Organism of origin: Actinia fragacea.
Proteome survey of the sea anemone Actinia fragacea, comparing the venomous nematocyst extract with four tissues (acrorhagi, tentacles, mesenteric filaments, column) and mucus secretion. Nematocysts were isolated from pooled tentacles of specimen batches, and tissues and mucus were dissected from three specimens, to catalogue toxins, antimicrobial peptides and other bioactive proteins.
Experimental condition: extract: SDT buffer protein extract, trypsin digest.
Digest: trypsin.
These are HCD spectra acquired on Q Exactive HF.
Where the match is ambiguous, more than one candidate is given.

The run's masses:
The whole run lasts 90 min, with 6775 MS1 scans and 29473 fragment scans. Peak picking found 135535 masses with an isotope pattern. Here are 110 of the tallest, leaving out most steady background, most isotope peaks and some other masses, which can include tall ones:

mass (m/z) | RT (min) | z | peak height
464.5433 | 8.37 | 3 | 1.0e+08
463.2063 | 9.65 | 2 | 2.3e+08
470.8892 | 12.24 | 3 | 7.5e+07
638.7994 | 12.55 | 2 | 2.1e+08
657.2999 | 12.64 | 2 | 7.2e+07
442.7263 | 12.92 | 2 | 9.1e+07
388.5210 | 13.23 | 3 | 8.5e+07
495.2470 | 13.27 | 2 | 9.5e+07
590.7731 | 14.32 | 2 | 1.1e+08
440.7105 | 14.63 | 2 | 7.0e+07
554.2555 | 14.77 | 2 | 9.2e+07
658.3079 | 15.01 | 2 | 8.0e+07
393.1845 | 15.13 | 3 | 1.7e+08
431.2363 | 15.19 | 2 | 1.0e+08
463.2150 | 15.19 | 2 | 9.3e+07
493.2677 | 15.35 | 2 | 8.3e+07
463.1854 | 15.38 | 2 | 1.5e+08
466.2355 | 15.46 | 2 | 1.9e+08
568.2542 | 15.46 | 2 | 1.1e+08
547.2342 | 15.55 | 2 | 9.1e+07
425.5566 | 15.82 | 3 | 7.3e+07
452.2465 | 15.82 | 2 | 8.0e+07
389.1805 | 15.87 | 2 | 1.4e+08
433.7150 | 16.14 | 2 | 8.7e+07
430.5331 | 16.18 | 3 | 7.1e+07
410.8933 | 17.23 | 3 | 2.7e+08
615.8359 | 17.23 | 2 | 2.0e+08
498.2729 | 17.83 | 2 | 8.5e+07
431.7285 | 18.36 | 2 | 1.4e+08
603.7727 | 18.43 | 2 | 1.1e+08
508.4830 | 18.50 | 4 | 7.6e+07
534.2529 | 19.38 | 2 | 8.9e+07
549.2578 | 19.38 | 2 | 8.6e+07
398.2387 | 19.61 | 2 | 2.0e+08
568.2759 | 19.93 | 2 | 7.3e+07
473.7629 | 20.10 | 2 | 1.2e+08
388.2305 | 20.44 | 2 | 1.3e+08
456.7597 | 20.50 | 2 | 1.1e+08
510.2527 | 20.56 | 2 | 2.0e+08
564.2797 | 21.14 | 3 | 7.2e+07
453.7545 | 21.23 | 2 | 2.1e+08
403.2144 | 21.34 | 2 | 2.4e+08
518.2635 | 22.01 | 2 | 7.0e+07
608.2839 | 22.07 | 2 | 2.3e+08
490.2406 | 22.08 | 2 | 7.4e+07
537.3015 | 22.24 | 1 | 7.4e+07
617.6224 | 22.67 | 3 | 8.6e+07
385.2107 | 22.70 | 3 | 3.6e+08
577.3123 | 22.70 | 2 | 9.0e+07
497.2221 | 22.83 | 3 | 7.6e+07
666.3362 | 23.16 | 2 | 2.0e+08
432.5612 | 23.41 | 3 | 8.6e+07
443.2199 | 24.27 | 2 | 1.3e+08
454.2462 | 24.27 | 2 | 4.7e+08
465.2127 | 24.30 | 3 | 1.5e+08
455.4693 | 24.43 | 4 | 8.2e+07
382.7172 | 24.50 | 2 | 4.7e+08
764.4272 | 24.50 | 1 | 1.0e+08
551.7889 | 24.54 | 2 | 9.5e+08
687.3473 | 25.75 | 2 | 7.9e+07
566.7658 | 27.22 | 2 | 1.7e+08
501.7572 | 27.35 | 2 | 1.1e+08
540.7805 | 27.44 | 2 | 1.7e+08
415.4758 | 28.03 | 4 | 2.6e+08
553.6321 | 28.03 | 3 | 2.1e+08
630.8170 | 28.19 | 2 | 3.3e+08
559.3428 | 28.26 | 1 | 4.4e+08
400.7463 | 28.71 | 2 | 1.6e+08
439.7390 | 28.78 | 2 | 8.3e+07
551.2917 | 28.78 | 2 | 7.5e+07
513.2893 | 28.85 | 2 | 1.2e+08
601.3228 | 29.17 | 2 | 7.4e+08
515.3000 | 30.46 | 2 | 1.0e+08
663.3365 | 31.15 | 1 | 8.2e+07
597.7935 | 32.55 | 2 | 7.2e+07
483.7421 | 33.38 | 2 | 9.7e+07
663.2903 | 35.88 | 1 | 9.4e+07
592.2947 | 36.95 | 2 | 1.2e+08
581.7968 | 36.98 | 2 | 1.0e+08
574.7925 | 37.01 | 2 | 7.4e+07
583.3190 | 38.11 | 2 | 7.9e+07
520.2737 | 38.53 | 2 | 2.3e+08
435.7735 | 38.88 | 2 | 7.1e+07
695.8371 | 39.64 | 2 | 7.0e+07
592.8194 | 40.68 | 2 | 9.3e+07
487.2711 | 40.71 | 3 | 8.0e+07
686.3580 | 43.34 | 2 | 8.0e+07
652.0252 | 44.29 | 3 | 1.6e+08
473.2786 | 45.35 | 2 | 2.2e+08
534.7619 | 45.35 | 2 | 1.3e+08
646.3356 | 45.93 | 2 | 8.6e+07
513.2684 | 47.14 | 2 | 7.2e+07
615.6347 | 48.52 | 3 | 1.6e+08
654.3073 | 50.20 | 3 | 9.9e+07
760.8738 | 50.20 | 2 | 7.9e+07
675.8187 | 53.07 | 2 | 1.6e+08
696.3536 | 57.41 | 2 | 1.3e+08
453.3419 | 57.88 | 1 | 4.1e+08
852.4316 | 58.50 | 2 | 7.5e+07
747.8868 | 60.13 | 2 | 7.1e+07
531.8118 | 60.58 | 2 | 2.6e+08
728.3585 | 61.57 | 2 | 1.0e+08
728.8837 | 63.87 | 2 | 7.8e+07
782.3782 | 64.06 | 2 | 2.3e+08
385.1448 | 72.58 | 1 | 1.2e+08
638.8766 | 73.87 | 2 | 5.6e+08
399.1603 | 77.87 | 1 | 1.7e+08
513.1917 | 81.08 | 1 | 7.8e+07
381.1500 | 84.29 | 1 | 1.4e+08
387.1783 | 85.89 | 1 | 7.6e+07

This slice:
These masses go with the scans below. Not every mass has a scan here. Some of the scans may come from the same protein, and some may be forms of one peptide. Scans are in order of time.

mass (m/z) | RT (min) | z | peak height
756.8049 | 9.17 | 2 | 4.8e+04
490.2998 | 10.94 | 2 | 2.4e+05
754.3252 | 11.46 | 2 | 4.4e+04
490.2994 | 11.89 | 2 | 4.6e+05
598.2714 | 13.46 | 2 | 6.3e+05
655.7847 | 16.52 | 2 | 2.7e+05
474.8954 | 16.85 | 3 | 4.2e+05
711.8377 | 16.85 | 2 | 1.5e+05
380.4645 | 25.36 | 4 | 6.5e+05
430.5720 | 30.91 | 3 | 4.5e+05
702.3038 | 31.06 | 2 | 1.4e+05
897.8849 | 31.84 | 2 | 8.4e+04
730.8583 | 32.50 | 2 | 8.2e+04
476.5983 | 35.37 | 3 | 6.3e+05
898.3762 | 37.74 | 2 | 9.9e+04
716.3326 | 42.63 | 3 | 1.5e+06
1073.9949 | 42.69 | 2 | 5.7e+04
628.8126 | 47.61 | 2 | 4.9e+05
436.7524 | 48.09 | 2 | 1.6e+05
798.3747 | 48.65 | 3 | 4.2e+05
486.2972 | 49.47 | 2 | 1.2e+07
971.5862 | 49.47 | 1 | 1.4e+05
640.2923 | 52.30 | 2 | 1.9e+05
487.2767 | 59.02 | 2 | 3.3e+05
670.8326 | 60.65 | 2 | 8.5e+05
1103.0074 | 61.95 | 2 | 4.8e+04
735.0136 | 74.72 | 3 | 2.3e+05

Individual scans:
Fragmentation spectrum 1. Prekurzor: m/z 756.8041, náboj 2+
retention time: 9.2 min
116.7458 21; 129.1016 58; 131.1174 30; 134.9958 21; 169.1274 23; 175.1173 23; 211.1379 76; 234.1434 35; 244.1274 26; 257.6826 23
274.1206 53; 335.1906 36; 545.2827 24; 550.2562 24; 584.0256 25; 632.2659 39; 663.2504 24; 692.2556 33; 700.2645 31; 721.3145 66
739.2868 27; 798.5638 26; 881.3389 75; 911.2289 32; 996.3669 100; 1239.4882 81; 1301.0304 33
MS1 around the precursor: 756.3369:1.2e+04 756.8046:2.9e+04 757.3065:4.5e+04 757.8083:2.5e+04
Ion assignments: y2 +SK = 234.1434 | y3 +T = 335.1906 | y6 +PC[+57.0215]E = 721.3145 | y7 +C[+57.0215] = 881.3389 | y8 +D = 996.3669 | y10 +DK = 1239.4882 | y11^2 +C[+57.0215] = 700.2645 | b2 +LC[+57.0215] = 274.1206 | b5 +DKD = 632.2659 | y1-H2O = 129.1016 | int(DK) = 244.1274
Peptide call: LC[+57.0215]DKDC[+57.0215]PC[+57.0215]ETSK (confidence 0.90)
Source protein: Sarcoplasmic reticulum histidine-rich calcium-binding protein-like (LOC116286863, A0A6P8H0V3, Actinia tenebrosa)

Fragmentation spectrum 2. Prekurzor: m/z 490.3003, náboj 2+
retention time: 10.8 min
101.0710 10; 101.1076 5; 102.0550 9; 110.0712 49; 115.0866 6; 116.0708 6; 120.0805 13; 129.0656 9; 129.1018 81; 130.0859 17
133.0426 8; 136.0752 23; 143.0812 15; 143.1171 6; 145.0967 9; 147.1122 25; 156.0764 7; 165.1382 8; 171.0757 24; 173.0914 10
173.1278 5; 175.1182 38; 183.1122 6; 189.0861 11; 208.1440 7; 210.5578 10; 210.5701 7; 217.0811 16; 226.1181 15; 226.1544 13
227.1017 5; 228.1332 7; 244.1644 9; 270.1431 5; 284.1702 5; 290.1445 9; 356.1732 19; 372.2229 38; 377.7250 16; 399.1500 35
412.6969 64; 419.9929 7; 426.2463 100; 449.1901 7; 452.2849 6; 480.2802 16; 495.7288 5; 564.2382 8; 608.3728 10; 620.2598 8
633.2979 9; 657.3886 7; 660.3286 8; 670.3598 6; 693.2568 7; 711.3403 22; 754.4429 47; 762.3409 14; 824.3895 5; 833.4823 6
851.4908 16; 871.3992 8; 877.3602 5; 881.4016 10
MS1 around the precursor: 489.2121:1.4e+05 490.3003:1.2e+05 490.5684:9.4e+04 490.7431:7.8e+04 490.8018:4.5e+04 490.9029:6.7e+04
Ion assignments: y1 +K = 147.1122 | y3 +PQ = 372.2229 | y6 +TAL = 657.3886 | y7 +P = 754.4429 | y7^2 = 377.7250 | y8 +P = 851.4908 | y8^2 = 426.2463 | b2 +KP = 226.1544 | b6 = 608.3728 | b8 +PQ = 833.4823 | y1-H2O = 129.1018 | y1-NH3 = 130.0859 | b2-H2O = 208.1440 | a1 = 101.1076 | int(PTA) = 270.1431 | int(PPTAL) = 480.2802 | immonium Q = 101.0710
Peptide call: KPPTALPQK (confidence 0.99)
Source protein: Drebrin-like protein B (LOC116297894, A0A6P8I2N6, Actinia tenebrosa)

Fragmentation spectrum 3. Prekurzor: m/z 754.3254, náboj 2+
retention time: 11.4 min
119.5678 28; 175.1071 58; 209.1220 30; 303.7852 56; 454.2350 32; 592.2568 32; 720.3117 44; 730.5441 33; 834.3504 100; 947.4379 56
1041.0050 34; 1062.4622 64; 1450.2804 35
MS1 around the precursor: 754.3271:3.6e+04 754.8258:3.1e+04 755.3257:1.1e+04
Ion assignments: y5 = 592.2568 | y6 +Q = 720.3117 | y7 +N = 834.3504 | y8 +L = 947.4379 | y9 +D = 1062.4622 | a2 = 175.1071
Peptide call: TTNEDLNQDNSEK (confidence 0.90)
Source protein: Transport and Golgi organization protein 1 homolog isoform X1 (LOC116299628, A0A6P8I807, Actinia tenebrosa)

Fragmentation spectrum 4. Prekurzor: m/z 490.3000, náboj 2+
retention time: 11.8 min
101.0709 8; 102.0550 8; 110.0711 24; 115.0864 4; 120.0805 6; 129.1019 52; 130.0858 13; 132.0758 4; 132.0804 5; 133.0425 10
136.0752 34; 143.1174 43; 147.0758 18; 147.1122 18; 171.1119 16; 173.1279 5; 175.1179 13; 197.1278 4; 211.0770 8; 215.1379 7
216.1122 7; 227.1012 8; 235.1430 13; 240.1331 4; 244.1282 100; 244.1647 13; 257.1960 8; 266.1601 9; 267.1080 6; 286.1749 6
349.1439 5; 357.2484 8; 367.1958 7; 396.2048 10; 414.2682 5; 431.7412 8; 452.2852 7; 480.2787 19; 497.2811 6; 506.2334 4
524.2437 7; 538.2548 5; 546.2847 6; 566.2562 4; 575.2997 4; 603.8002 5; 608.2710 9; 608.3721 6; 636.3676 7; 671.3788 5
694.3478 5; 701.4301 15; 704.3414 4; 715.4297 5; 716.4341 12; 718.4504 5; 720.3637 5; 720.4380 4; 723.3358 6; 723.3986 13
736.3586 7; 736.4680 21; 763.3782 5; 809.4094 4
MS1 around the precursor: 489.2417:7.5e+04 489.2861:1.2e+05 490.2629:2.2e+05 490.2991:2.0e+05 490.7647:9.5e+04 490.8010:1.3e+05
Ion assignments: y1 +Q = 147.0758 | y2 +P = 244.1282 | y7 = 723.3986 | b2 +KK = 257.1960 | b7 = 736.4680 | y2-NH3 = 227.1012 | int(TAL) = 286.1749 | int(PPTA) = 367.1958 | int(PPTAL) = 480.2787 | immonium Q = 101.0709
Peptide call: KKPPTALPQ (confidence 0.40)
Source protein: Drebrin-like protein B (LOC116297894, A0A6P8I2N6, Actinia tenebrosa), if the peptide is right

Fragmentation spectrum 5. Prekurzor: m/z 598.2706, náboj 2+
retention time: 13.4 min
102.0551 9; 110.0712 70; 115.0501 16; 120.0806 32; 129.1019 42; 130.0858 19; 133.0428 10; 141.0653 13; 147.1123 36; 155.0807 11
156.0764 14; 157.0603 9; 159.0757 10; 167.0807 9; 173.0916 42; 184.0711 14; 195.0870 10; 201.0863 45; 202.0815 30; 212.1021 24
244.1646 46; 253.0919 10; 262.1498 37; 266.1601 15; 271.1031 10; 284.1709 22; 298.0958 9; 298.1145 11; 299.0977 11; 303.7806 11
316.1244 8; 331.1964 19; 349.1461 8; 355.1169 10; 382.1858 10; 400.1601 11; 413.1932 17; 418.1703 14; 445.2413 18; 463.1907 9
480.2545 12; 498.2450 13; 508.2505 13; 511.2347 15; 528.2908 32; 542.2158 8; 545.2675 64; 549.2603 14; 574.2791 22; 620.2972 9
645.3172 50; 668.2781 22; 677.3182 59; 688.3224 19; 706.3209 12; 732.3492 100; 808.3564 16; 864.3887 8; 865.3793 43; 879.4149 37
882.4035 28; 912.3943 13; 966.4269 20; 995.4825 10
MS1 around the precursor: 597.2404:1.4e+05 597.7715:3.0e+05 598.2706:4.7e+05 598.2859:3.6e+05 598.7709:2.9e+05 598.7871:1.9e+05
Ion assignments: y2 +SR = 262.1498 | y5 +ATD = 549.2603 | y6 +A = 620.2972 | y7 +G = 677.3182 | y8 +M = 808.3564 | y9 +G = 865.3793 | y10 +T = 966.4269 | b2 +GT = 159.0757 | b2-H2O = 141.0653 | b3-H2O = 212.1021
Peptide call: GTATGMGAATDSR (confidence 0.99)
Source protein: Protein phosphatase 1 regulatory subunit 12B (LOC116303719, A0A6P8IQ19, Actinia tenebrosa)
Apparently also in the isolation window: GGSNFSAENSPK, 2+, precursor 597.77. Ions: b2 = 115.0501 | y1 = 147.1123 | b3 = 202.0815 | y2 = 244.1646 | b4 = 316.1244 | y3 = 331.1964 | y4 = 445.2413 | b5 = 463.1907 | y5 = 574.2791 | y6 = 645.3172 | y7 = 732.3492 | y8 = 879.4149

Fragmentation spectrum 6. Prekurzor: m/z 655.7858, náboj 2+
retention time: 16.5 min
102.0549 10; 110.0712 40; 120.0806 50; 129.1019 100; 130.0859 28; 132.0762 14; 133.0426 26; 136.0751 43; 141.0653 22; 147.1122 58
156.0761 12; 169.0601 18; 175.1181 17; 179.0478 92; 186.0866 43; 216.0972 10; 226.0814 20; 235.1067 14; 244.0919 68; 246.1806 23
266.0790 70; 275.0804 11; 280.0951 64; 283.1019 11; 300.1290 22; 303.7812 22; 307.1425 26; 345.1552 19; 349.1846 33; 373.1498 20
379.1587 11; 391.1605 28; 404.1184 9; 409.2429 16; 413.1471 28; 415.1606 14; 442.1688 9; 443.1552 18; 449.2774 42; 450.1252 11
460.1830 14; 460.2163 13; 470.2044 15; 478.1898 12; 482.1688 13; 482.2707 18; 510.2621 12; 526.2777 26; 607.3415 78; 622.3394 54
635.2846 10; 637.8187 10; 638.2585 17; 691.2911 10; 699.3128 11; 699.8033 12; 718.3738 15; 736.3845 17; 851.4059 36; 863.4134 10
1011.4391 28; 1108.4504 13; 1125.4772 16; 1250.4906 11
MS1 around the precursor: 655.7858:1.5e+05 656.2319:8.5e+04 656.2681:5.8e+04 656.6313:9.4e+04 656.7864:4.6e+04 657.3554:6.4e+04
Ion assignments: y1 +K = 147.1122 | y2 +V = 246.1806 | y3 +Y = 409.2429 | y5 +PT = 607.3415 | y6 +E = 736.3845 | y7 +D = 851.4059 | y8 +C[+57.0215] = 1011.4391 | y9 +N = 1125.4772 | b2 +AN = 186.0866 | b3 +N = 300.1290 | y1-H2O = 129.1019 | y1-NH3 = 130.0859 | y6-H2O = 718.3738 | y9-NH3 = 1108.4504 | b2-NH3 = 169.0601 | b3-NH3 = 283.1019 | immonium E = 102.0549 | immonium C(cam) = 133.0426 | immonium Y = 136.0751
Peptide call: ANNC[+57.0215]DEPTYVK (confidence 0.99)
Source protein: 40S ribosomal protein S12 (LOC116295914, A0A6P8HWH4, Actinia tenebrosa)

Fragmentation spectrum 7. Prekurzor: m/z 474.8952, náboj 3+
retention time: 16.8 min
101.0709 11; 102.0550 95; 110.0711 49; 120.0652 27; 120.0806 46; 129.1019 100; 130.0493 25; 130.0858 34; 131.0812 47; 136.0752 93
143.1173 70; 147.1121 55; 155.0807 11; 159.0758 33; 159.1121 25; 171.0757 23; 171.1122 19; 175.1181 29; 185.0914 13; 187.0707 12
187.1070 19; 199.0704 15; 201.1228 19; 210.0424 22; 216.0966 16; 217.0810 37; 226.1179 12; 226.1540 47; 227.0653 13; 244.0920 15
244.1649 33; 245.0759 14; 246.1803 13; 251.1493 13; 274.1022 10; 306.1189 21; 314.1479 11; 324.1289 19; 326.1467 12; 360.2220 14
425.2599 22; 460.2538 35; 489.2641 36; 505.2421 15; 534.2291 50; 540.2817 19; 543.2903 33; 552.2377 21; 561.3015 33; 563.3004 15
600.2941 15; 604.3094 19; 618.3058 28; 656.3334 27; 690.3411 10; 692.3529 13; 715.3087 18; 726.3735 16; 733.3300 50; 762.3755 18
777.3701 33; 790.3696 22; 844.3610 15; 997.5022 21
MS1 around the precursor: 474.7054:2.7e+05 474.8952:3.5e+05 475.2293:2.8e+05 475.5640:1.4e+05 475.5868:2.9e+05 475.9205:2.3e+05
Ion assignments: y1 +K = 147.1121 | y2 +V = 246.1803 | y3 +N = 360.2220 | y4 +E = 489.2641 | y5 +E = 618.3058 | y6 +D = 733.3300 | b2 +KP = 226.1540 | b4 +SF = 460.2538 | b5 +T = 561.3015 | b6 +E = 690.3411 | y1-H2O = 129.1019 | y1-NH3 = 130.0858 | y5-H2O = 600.2941 | y7-H2O = 844.3610 | b5-H2O = 543.2903 | immonium E = 102.0550 | immonium F = 120.0806
Peptide call: KPSFTEDEENVK (confidence 0.99)
Source protein: WASH complex subunit 2-like (LOC116293910, A0A6P8HXF4, Actinia tenebrosa)

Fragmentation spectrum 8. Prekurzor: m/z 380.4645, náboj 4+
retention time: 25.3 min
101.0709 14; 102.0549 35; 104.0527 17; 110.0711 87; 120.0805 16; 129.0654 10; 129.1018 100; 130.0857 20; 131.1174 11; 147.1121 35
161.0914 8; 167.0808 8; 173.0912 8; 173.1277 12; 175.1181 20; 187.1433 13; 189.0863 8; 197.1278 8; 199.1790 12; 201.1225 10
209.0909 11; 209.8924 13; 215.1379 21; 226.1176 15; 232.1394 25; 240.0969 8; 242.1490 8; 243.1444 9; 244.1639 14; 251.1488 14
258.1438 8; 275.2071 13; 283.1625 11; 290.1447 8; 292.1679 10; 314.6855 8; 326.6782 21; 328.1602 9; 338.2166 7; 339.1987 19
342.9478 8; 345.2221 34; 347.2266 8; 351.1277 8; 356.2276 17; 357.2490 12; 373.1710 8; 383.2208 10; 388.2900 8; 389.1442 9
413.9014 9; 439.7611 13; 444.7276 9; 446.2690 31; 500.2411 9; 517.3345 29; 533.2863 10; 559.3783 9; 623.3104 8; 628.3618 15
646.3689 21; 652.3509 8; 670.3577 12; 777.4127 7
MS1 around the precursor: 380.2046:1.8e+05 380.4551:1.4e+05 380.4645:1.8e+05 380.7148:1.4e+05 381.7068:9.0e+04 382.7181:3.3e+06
Ion assignments: y1 +R = 175.1181 | y2 +G = 232.1394 | y3 +I = 345.2221 | y4 +T = 446.2690 | y5^2 +H = 292.1679 | y6 +S = 670.3577 | b3 +DKE = 373.1710 | b5 +IH = 623.3104 | y5-H2O^2 = 283.1625 | y6-H2O = 652.3509 | y6-H2O^2 = 326.6782 | y7-H2O^2 = 383.2208 | y8-H2O^2 = 439.7611 | b2-H2O = 226.1176 | immonium E = 102.0549 | immonium H = 110.0711
Peptide call: DKEIHLLSHTIGR (confidence 0.99)
Source protein: THAP domain-containing protein 4-like (LOC116291169, A0A6P8HNA9, Actinia tenebrosa)
Apparently also in the isolation window: KNLEQQMEELKK, 4+, precursor 380.20. Ions: y1 = 147.1121 | b2 = 243.1444 | y2 = 275.2071 | b3 = 356.2276 | y3 = 388.2900 | y4 = 517.3345 | y5 = 646.3689 | y6 = 777.4127

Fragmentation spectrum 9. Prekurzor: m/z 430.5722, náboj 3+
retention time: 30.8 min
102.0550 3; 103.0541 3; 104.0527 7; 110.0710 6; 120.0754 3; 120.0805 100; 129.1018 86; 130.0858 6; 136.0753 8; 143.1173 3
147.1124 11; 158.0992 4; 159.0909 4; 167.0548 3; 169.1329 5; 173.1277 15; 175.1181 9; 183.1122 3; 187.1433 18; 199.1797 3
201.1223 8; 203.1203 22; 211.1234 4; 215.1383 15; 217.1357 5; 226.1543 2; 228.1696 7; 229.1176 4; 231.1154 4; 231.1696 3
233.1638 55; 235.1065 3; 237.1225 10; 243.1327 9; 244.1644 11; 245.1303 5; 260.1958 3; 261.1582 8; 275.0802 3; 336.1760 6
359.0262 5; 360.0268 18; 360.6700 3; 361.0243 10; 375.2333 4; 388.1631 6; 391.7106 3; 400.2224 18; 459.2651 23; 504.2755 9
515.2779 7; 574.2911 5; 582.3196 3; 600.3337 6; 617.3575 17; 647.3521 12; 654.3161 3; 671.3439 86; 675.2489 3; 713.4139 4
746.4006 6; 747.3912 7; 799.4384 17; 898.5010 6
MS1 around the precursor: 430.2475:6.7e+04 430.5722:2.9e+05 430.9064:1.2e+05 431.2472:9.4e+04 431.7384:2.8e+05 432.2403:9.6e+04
Ion assignments: y1 +R = 175.1181 | y4 +GVQ = 459.2651 | y5 +D = 574.2911 | y6 +P = 671.3439 | y6^2 = 336.1760 | y7 +K = 799.4384 | y7^2 = 400.2224 | y8 +V = 898.5010 | y9^2 +M = 515.2779 | b2 +FI = 261.1582 | y6-NH3 = 654.3161 | y7-NH3^2 = 391.7106 | a2 = 233.1638 | int(MV-CO) = 203.1203 | int(IM-CO) = 217.1357 | int(KP) = 226.1543 | int(VK) = 228.1696 | int(MV) = 231.1154 | int(IM) = 245.1303 | immonium M = 104.0527 | immonium F = 120.0805
Peptide call: FIMVKPDGVQR (confidence 0.99)
Source protein: Nucleoside diphosphate kinase (LOC116297553, A0A6P8IAB7, Actinia tenebrosa)

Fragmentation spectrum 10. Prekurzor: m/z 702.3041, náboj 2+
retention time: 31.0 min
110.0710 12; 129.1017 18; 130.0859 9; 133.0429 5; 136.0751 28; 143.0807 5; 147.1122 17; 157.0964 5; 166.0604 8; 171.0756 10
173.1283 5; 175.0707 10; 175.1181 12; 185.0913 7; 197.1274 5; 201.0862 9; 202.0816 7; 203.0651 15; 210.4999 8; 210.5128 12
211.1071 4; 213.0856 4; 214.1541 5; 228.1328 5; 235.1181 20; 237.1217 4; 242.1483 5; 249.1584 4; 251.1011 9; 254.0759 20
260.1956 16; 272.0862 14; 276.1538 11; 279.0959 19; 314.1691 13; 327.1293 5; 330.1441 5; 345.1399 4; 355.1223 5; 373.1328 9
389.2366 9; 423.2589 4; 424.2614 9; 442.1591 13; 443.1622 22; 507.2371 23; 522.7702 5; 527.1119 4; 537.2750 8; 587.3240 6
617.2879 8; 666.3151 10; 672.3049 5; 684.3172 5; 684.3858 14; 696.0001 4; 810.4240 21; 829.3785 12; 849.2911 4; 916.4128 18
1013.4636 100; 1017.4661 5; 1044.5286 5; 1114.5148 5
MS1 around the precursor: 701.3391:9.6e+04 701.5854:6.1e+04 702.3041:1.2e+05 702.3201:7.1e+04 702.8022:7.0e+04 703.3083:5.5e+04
Ion assignments: y1 +R = 175.1181 | y4 +FQS = 537.2750 | y5 +E = 666.3151 | y6 +Y = 829.3785 | y7 +S = 916.4128 | y8 +P = 1013.4636 | y8^2 = 507.2371 | y9 +T = 1114.5148 | b2 +DS = 203.0651 | b3-H2O = 272.0862 | b4-H2O = 373.1328 | a2 = 175.0707 | immonium Y = 136.0751
Peptide call: DSSTPSYEFQSR (confidence 0.99)
Source protein: Protein phosphatase 1 regulatory subunit 12B (LOC116303719, A0A6P8IQ19, Actinia tenebrosa)

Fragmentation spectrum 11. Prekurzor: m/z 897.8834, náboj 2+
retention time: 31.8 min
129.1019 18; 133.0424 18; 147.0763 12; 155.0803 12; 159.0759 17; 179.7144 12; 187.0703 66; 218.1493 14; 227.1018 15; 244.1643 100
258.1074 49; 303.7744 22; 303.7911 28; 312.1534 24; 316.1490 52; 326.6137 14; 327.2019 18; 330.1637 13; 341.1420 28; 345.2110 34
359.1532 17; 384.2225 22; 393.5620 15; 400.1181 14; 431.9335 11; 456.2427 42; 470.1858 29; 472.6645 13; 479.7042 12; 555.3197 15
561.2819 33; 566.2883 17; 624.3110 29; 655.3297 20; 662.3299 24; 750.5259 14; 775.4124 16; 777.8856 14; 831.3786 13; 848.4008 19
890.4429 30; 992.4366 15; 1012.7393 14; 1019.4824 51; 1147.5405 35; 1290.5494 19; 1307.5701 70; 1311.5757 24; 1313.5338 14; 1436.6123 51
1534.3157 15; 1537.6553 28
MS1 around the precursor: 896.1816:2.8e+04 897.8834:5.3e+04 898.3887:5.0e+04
Ion assignments: y2 +PK = 244.1643 | y3 +T = 345.2110 | y5 +SE = 561.2819 | y6 +T = 662.3299 | y7 +L = 775.4124 | y8 +D = 890.4429 | y9 +E = 1019.4824 | y10 +Q = 1147.5405 | y11 +C[+57.0215] = 1307.5701 | y12 +E = 1436.6123 | y13 +T = 1537.6553 | b2 +DA = 187.0703 | b3 +A = 258.1074 | b4 +T = 359.1532 | y1-H2O = 129.1019 | y3-H2O = 327.2019 | y4-H2O = 456.2427 | y11-NH3 = 1290.5494 | b4-H2O = 341.1420 | b5-H2O = 470.1858 | a2 = 159.0759 | int(DLT-H2O) = 312.1534 | int(DLT) = 330.1637 | immonium C(cam) = 133.0424
Peptide call: DAATEC[+57.0215]QEDLTSETPK (confidence 0.99)
Source protein: Uncharacterized protein LOC116287253 isoform X1 (LOC116287253, A0A6P8H2A9, Actinia tenebrosa)

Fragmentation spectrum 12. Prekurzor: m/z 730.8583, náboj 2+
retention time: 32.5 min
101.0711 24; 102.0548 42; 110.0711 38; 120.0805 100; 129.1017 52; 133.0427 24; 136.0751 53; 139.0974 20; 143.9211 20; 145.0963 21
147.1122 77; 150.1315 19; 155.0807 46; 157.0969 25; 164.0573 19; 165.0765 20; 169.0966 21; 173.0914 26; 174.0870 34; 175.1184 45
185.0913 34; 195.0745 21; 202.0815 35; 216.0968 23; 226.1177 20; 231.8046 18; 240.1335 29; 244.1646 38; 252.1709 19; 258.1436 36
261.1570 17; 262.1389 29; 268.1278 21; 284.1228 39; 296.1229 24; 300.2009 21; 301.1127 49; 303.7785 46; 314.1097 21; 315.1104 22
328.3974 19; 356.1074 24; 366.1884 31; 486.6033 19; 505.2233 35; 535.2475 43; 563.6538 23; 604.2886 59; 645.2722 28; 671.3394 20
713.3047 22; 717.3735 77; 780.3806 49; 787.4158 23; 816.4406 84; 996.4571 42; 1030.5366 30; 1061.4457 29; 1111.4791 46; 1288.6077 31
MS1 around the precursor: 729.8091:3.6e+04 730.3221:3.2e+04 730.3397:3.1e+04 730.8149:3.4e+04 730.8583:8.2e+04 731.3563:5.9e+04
Ion assignments: y1 +K = 147.1122 | y2 +D = 262.1389 | y4 +NE = 505.2233 | y5 +V = 604.2886 | y6 +I = 717.3735 | y7 +V = 816.4406 | y9 +DV = 1030.5366 | b2 +AT = 173.0914 | b6 = 645.2722 | y1-H2O = 129.1017 | b2-H2O = 155.0807 | b3-H2O = 284.1228 | a2 = 145.0963 | immonium E = 102.0548
Peptide call: ATEEDVVIVNEDK (confidence 0.99)
Source protein: Uncharacterized protein LOC116294019 (LOC116294019, A0A6P8HLZ1, Actinia tenebrosa)

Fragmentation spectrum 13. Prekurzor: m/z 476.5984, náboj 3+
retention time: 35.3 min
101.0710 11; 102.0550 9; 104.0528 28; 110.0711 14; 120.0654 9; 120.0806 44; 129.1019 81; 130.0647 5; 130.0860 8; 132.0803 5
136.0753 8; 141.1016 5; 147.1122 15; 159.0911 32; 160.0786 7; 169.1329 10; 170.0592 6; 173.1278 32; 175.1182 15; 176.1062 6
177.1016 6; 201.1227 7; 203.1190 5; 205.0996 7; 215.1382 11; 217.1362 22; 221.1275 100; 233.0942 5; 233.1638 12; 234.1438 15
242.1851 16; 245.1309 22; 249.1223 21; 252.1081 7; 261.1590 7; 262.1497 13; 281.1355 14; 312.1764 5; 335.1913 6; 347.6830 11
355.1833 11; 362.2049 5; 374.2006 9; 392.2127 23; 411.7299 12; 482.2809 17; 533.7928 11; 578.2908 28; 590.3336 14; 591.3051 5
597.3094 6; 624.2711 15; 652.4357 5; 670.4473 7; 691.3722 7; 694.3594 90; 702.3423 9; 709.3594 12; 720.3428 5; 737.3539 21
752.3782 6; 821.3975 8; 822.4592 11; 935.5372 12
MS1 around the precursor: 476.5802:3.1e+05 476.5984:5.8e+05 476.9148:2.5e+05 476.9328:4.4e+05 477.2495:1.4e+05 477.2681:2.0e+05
Ion assignments: y1 +R = 175.1182 | y2 +H = 312.1764 | y4 +AV = 482.2809 | y5 +D = 597.3094 | y6 +P = 694.3594 | y6^2 = 347.6830 | y7 +K = 822.4592 | y7^2 = 411.7299 | y8 +I = 935.5372 | y9^2 +M = 533.7928 | y10^2 +L = 590.3336 | b2 +TF = 249.1223 | b3 +L = 362.2049 | a2 = 221.1275 | int(LM-CO) = 217.1362 | int(FL-CO) = 233.1638 | int(IK) = 242.1851 | int(LM) = 245.1309 | int(FL) = 261.1590 | immonium M = 104.0528 | immonium H = 110.0711 | immonium F = 120.0806
Peptide call: TFLMIKPDAVHR (confidence 0.99)
Source protein: Nucleoside diphosphate kinase (LOC116297553, A0A6P8IAB7, Actinia tenebrosa)

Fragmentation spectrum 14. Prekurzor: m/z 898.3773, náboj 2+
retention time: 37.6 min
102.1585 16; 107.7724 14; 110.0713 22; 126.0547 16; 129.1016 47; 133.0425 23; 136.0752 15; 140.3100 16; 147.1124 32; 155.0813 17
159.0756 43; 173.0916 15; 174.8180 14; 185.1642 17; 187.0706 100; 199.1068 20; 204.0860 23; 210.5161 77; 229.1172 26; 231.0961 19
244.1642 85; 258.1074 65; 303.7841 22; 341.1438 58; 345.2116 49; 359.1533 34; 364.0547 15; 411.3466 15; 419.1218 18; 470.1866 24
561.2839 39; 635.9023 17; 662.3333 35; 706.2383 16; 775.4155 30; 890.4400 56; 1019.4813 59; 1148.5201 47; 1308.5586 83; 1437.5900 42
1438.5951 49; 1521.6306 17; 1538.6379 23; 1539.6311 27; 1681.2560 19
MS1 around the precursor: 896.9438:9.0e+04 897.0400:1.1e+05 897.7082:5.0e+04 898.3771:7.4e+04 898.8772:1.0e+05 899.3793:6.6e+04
Compared with scan 11, this peptide measures about 0.99 Da heavier. Shared peaks include that scan's b4, y2, y3, y5, y6, y7, y8 and y9. Moved by the same mass: scan 11's y10 to 1148.5201, y11 to 1308.5586, y12 to 1437.5900, y13 to 1538.6379.
Ion assignments: y1 +K = 147.1124 | y2 +P = 244.1642 | y3 +T = 345.2116 | y5 +SE = 561.2839 | y6 +T = 662.3333 | y7 +L = 775.4155 | y8 +D = 890.4400 | y9 +E = 1019.4813 | y10 +Q[+0.9840] = 1148.5201 | y11 +C[+57.0215] = 1308.5586 | y12 +E = 1437.5900 | y13 +T = 1538.6379 | b2 +DA = 187.0706 | b3 +A = 258.1074 | b4 +T = 359.1533 | y1-H2O = 129.1016 | y13-NH3 = 1521.6306 | b4-H2O = 341.1438 | b5-H2O = 470.1866 | a2 = 159.0756 | int(AT-H2O) = 155.0813 | int(AT) = 173.0916 | int(TP) = 199.1068 | int(DL) = 229.1172 | int(TE) = 231.0961 | int(EC[+57.0215]Q[+0.9840]) = 419.1218 | immonium C(cam) = 133.0425 | y12 iso1 = 1438.5951 | y13 iso1 = 1539.6311
Peptide call: DAATEC[+57.0215]Q[+0.9840]EDLTSETPK (confidence 0.99)
Source protein: Uncharacterized protein LOC116287253 isoform X1 (LOC116287253, A0A6P8H2A9, Actinia tenebrosa)

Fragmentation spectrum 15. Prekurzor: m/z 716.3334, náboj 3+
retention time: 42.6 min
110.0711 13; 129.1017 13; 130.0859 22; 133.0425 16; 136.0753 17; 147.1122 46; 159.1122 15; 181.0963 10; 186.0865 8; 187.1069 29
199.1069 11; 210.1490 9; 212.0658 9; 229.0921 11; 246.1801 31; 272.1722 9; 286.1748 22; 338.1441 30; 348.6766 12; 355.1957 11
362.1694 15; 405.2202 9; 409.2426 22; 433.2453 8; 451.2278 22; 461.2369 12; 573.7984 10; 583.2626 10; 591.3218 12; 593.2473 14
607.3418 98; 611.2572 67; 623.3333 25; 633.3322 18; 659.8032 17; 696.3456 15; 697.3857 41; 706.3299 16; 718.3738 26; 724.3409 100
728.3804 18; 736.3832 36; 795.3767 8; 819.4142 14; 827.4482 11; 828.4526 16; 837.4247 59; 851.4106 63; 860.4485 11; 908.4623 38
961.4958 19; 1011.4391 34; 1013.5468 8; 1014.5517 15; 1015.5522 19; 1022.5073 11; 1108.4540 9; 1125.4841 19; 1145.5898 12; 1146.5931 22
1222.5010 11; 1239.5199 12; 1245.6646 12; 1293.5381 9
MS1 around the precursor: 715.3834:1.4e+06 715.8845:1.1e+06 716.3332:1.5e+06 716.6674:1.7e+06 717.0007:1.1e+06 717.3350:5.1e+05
Relative to scan 6, this peptide measures about 836.42 Da heavier. Recurring here: scan 6's y1, y2, y3, y5, y6, y7, y8 and y9. Shifted by that mass: that scan's b2 to 1022.5073 (b9 here).
Ion assignments: y1 +K = 147.1122 | y2 +V = 246.1801 | y3 +Y = 409.2426 | y5 +PT = 607.3418 | y6 +E = 736.3832 | y7 +D = 851.4106 | y8 +C[+57.0215] = 1011.4391 | y9 +N = 1125.4841 | y10 +N = 1239.5199 | b3 +EAH = 338.1441 | b4 +L = 451.2278 | b5 +C[+57.0215] = 611.2572 | b6 +I = 724.3409 | b7 +L = 837.4247 | b8 +A = 908.4623 | b9 +N = 1022.5073 | y1-H2O = 129.1017 | y1-NH3 = 130.0859 | y6-H2O = 718.3738 | y9-NH3 = 1108.4540 | y10-NH3 = 1222.5010 | y11-NH3 = 1293.5381 | b5-H2O = 593.2473 | b6-H2O = 706.3299 | b7-H2O = 819.4142 | a5 = 583.2626 | a6 = 696.3456 | int(PT-H2O) = 181.0963 | int(AN) = 186.0865 | int(PT) = 199.1069 | int(NN) = 229.0921 | int(PTY) = 362.1694 | int(PTYV) = 461.2369 | immonium H = 110.0711 | immonium C(cam) = 133.0425 | immonium Y = 136.0753
Peptide call: EAHLC[+57.0215]ILANNC[+57.0215]DEPTYVK (confidence 0.99)
Source protein: 40S ribosomal protein S12 (LOC116295914, A0A6P8HWH4, Actinia tenebrosa)
Apparently also in the isolation window: SVVMSVVHFTPAR, 2+, precursor 715.38. Ions: b2 = 187.1069 | b3 = 286.1748 | y5 = 591.3218 | y6 = 728.3804 | y7 = 827.4482 | y9 = 1013.5468

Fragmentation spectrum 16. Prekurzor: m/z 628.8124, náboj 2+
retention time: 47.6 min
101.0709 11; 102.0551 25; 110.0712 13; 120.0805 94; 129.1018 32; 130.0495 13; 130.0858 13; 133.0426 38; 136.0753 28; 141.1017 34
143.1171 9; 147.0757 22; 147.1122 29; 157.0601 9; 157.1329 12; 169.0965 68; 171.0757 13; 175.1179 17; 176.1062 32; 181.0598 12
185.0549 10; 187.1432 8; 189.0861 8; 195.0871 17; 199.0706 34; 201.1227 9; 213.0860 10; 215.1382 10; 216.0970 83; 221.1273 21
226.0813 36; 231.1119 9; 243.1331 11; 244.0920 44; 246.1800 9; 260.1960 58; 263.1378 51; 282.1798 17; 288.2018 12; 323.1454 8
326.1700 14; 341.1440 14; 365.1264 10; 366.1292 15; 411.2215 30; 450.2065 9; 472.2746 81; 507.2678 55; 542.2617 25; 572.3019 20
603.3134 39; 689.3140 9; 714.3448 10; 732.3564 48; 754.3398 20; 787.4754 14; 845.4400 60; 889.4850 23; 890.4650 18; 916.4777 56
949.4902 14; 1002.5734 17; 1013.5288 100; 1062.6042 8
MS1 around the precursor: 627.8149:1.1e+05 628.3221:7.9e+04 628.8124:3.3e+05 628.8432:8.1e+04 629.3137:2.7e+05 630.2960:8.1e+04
Ion assignments: y1 +K = 147.1122 | y2 +L = 260.1960 | y4 +PD = 472.2746 | y5 +M = 603.3134 | y6 +E = 732.3564 | y7 +I = 845.4400 | y8 +A = 916.4777 | y9 +P = 1013.5288 | y9^2 = 507.2678 | b2 +NE = 244.0920 | b3 +P = 341.1440 | y1-H2O = 129.1018 | y1-NH3 = 130.0858 | y6-H2O = 714.3448 | b2-H2O = 226.0813 | a2 = 216.0970 | int(PA-CO) = 141.1017 | int(PA) = 169.0965 | int(PD) = 213.0860 | int(IE-CO) = 215.1382 | int(IE) = 243.1331 | int(PAI) = 282.1798 | int(PDL) = 326.1700 | int(EPAI) = 411.2215 | int(PAIEM) = 542.2617 | immonium E = 102.0551
Peptide call: NEPAIEMPDLK (confidence 0.99)
Source protein: Ras GTPase-activating protein-binding protein 1-like (LOC116297612, A0A6P8I1S4, Actinia tenebrosa)

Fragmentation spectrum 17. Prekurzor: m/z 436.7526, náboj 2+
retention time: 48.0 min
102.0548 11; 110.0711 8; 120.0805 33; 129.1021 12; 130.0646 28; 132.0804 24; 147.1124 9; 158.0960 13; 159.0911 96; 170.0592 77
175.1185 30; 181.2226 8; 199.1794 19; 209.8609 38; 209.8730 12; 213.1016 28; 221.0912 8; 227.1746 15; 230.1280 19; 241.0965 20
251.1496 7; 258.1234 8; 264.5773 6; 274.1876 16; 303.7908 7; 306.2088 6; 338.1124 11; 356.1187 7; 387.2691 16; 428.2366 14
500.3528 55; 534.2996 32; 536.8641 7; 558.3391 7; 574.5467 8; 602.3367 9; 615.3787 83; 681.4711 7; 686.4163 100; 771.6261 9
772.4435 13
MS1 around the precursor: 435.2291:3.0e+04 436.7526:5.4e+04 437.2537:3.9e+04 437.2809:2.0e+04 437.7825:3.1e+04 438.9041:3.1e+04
Ion assignments: y1 +R = 175.1185 | y2 +V = 274.1876 | y3 +L = 387.2691 | y4 +L = 500.3528 | y5 +D = 615.3787 | y6 +A = 686.4163 | b2 +WA = 258.1234 | a2 = 230.1280 | precursor-NH3^2 = 428.2366 | int(LL-CO) = 199.1794 | int(LL) = 227.1746 | immonium W = 159.0911
Peptide call: WADLLVR (confidence 0.99)
Source protein: Ras GTPase-activating protein-binding protein 1-like (LOC116297612, A0A6P8I1S4, Actinia tenebrosa)

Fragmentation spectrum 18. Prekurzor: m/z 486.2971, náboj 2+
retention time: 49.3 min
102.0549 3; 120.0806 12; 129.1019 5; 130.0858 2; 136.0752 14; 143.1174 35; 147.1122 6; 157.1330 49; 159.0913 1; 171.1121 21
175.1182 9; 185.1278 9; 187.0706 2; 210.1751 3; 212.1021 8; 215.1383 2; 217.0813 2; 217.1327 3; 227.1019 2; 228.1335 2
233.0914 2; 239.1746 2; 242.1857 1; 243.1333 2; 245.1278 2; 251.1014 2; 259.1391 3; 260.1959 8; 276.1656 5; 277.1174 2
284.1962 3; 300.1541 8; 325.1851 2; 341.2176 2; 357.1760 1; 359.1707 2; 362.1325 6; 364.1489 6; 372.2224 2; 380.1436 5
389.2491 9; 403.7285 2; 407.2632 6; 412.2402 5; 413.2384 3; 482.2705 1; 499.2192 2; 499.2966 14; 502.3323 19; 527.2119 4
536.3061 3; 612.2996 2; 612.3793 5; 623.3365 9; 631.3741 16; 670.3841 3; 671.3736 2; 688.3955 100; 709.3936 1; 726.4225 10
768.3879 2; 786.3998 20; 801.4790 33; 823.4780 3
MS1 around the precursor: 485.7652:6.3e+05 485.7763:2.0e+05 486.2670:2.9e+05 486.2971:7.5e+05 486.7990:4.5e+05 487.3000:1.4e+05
Ion assignments: y1 +R = 175.1182 | y2 +T = 276.1656 | y3 +I = 389.2491 | y4 +I = 502.3323 | y5 +E = 631.3741 | y6 +G = 688.3955 | y7 +I = 801.4790 | b2 +GL = 171.1121 | b3 +I = 284.1962 | b4 +G = 341.2176 | y2-NH3 = 259.1391 | y3-NH3 = 372.2224 | y6-H2O = 670.3841 | y6-NH3 = 671.3736 | a2 = 143.1174 | int(GE) = 187.0706 | int(IT) = 215.1383 | int(EI) = 243.1333 | int(IGE) = 300.1541 | int(LIGE) = 413.2384 | immonium E = 102.0549
Peptide call: GLIGEIITR (confidence 0.99)
Source protein: Nucleoside diphosphate kinase (LOC116297553, A0A6P8IAB7, Actinia tenebrosa)

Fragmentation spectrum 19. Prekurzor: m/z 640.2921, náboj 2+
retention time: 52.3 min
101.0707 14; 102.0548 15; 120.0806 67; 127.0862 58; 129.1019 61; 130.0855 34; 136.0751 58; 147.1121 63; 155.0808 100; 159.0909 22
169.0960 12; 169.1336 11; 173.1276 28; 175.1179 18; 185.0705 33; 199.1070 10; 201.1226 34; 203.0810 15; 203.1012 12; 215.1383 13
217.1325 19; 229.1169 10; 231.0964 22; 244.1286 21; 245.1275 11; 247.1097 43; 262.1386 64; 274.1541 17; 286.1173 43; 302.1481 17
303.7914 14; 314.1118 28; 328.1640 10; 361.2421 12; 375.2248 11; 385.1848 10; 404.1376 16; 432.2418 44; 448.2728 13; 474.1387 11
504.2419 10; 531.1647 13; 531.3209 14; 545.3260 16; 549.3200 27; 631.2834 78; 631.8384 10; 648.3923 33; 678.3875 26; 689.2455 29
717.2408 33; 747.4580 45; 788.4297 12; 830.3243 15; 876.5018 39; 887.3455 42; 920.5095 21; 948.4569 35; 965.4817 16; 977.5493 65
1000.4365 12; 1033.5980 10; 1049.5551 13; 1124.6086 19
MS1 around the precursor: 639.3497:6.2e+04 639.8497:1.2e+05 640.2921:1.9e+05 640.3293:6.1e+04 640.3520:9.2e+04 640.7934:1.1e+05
Ion assignments: -
Peptide call: unknown
Part of the spectrum fits: GPFTEVVTSTLK, 2+, precursor 639.85. Ions: y1 = 147.1121 | b2 = 155.0808 | b3 = 302.1481 | y3 = 361.2421 | y5 = 549.3200 | y6 = 648.3923 | y7 = 747.4580 | y8 = 876.5018 | y9 = 977.5493

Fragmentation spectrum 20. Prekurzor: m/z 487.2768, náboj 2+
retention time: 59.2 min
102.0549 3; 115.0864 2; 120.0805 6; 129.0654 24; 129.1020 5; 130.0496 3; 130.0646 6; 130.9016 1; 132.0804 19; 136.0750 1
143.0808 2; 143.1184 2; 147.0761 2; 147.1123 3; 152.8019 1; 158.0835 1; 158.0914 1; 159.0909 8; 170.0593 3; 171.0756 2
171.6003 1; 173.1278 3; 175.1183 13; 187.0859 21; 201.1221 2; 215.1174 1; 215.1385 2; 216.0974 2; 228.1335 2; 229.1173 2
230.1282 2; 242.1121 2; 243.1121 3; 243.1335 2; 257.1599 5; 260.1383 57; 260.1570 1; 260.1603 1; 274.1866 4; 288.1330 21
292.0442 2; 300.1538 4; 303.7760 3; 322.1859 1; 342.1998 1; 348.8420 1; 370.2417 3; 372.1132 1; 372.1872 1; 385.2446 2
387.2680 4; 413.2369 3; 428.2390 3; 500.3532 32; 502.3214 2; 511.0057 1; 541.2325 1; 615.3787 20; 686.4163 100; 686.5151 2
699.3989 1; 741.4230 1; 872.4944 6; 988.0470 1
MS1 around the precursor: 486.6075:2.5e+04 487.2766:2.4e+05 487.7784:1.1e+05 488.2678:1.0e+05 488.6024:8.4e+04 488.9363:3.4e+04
Against scan 17, this peptide measures about 101.05 Da heavier. Shared peaks include that scan's y1, y2, y3, y4, y5 and y6.
Ion assignments: y1 +R = 175.1183 | y2 +V = 274.1866 | y3 +L = 387.2680 | y4 +L = 500.3532 | y5 +D = 615.3787 | y6 +A = 686.4163 | y7 +W = 872.4944 | b2 +TW = 288.1330 | y1-NH3 = 158.0914 | y2-NH3 = 257.1599 | y3-NH3 = 370.2417 | y7-NH3^2 = 428.2390 | a2 = 260.1383 | int(DL-CO) = 201.1221 | int(DL) = 229.1173 | int(ADL) = 300.1538 | int(DLL) = 342.1998 | int(ADLL) = 413.2369 | immonium W = 159.0909
Peptide call: TWADLLVR (confidence 0.99)
Source protein: Ras GTPase-activating protein-binding protein 1-like (LOC116297612, A0A6P8I1S4, Actinia tenebrosa)

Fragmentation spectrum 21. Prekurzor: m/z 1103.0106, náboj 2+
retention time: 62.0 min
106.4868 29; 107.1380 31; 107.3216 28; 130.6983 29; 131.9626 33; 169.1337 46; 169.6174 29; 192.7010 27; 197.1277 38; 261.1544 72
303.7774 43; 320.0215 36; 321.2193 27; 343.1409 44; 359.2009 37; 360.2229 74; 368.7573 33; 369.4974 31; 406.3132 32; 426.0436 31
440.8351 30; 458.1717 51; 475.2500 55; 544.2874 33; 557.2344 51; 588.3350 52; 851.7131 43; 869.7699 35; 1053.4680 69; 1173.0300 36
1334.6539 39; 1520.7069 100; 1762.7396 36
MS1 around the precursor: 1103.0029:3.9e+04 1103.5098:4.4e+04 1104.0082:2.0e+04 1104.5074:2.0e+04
Ion assignments: -
Peptide call: unidentified

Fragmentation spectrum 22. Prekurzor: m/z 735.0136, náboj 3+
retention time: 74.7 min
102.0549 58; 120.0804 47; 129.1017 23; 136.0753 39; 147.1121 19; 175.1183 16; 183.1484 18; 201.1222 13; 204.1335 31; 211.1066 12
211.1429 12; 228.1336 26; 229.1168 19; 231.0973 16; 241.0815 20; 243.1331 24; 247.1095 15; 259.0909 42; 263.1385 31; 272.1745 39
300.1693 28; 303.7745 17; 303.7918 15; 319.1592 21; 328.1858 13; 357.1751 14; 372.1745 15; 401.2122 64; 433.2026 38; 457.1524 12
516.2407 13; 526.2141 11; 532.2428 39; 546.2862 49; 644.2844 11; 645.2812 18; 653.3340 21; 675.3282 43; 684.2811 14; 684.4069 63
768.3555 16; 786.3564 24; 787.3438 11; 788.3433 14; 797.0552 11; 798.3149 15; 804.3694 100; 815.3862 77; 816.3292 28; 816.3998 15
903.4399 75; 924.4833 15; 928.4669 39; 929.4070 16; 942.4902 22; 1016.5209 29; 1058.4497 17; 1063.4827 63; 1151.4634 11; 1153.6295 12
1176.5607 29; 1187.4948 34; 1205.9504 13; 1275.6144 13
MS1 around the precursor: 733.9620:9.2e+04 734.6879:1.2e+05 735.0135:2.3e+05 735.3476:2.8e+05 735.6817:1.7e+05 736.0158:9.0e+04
Ion assignments: y1 +K = 147.1121 | y2 +G = 204.1335 | y3 +D = 319.1592 | y4 +N = 433.2026 | y5 +L = 546.2862 | y6 +E = 675.3282 | y7 +E = 804.3694 | y8 +V = 903.4399 | y9 +L = 1016.5209 | b2 +VQ = 228.1336 | b3 +E = 357.1751 | b6 +TGE = 644.2844 | b8 +DG = 816.3292 | b10 +LE = 1058.4497 | b11 +E = 1187.4948 | y1-H2O = 129.1017 | y7-H2O = 786.3564 | y7-NH3 = 787.3438 | b2-NH3 = 211.1066 | b8-H2O = 798.3149 | a8 = 788.3433 | int(LEE) = 372.1745 | immonium E = 102.0549
Peptide call: VQETGEDGLEELVEELNDGK (confidence 0.99)
Source protein: Drebrin-like protein B (LOC116297894, A0A6P8I2N6, Actinia tenebrosa)

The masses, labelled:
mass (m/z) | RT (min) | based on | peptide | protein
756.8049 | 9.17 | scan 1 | LC[+57.0215]DKDC[+57.0215]PC[+57.0215]ETSK | Sarcoplasmic reticulum histidine-rich calcium-binding protein-like (A0A6P8H0V3)
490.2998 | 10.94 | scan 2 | KPPTALPQK | Drebrin-like protein B (A0A6P8I2N6)
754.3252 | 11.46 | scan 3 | TTNEDLNQDNSEK | Transport and Golgi organization protein 1 homolog isoform X1 (A0A6P8I807)
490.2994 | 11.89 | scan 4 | KKPPTALPQ (only a guess) | Drebrin-like protein B (A0A6P8I2N6), if the peptide is right
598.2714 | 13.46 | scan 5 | GTATGMGAATDSR | Protein phosphatase 1 regulatory subunit 12B (A0A6P8IQ19)
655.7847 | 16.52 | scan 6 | ANNC[+57.0215]DEPTYVK | 40S ribosomal protein S12 (A0A6P8HWH4)
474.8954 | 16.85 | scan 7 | KPSFTEDEENVK | WASH complex subunit 2-like (A0A6P8HXF4)
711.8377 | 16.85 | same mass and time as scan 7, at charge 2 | KPSFTEDEENVK | WASH complex subunit 2-like (A0A6P8HXF4)
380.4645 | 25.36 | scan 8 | DKEIHLLSHTIGR | THAP domain-containing protein 4-like (A0A6P8HNA9)
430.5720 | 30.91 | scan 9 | FIMVKPDGVQR | Nucleoside diphosphate kinase (A0A6P8IAB7)
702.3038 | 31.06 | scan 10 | DSSTPSYEFQSR | Protein phosphatase 1 regulatory subunit 12B (A0A6P8IQ19)
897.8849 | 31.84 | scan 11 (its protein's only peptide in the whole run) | DAATEC[+57.0215]QEDLTSETPK | Uncharacterized protein LOC116287253 isoform X1 (A0A6P8H2A9) (rests on one peptide)
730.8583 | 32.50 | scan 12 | ATEEDVVIVNEDK | Uncharacterized protein LOC116294019 (A0A6P8HLZ1)
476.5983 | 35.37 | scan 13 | TFLMIKPDAVHR | Nucleoside diphosphate kinase (A0A6P8IAB7)
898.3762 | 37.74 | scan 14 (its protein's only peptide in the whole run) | DAATEC[+57.0215]Q[+0.9840]EDLTSETPK | Uncharacterized protein LOC116287253 isoform X1 (A0A6P8H2A9) (rests on one peptide)
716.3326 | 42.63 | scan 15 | EAHLC[+57.0215]ILANNC[+57.0215]DEPTYVK | 40S ribosomal protein S12 (A0A6P8HWH4)
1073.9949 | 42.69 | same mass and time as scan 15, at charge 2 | EAHLC[+57.0215]ILANNC[+57.0215]DEPTYVK | 40S ribosomal protein S12 (A0A6P8HWH4)
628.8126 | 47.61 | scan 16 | NEPAIEMPDLK | Ras GTPase-activating protein-binding protein 1-like (A0A6P8I1S4)
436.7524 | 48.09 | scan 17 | WADLLVR | Ras GTPase-activating protein-binding protein 1-like (A0A6P8I1S4)
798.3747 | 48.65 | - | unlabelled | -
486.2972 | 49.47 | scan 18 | GLIGEIITR | Nucleoside diphosphate kinase (A0A6P8IAB7)
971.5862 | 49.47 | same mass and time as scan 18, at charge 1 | GLIGEIITR | Nucleoside diphosphate kinase (A0A6P8IAB7)
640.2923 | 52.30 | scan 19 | unlabelled | -
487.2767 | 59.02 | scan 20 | TWADLLVR | Ras GTPase-activating protein-binding protein 1-like (A0A6P8I1S4)
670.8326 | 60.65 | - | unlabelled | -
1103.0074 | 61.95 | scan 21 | unlabelled | -
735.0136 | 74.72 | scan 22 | VQETGEDGLEELVEELNDGK | Drebrin-like protein B (A0A6P8I2N6)

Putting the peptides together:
- Scans 2 and 22: 2 peptides of Drebrin-like protein B (LOC116297894, A0A6P8I2N6, Actinia tenebrosa). These scans cover residues 42-61 and 309-317 of its 594 residues. Scan 4 may belong here too.
- Scans 5 and 10: 2 peptides of Protein phosphatase 1 regulatory subunit 12B (LOC116303719, A0A6P8IQ19, Actinia tenebrosa). These scans cover residues 633-644 and 844-856 of its 948 residues.
- Scans 6 and 15: 2 peptides of 40S ribosomal protein S12 (LOC116295914, A0A6P8HWH4, Actinia tenebrosa). These scans cover residues 53-70 of its 141 residues.
- Scans 9, 13 and 18: 3 peptides of Nucleoside diphosphate kinase (LOC116297553, A0A6P8IAB7, Actinia tenebrosa). These scans cover residues 89-99 and 202-222 of its 347 residues.
- Scans 16, 17 and 20: 3 peptides of Ras GTPase-activating protein-binding protein 1-like (LOC116297612, A0A6P8I1S4, Actinia tenebrosa). These scans cover residues 239-249 and 295-302 of its 502 residues.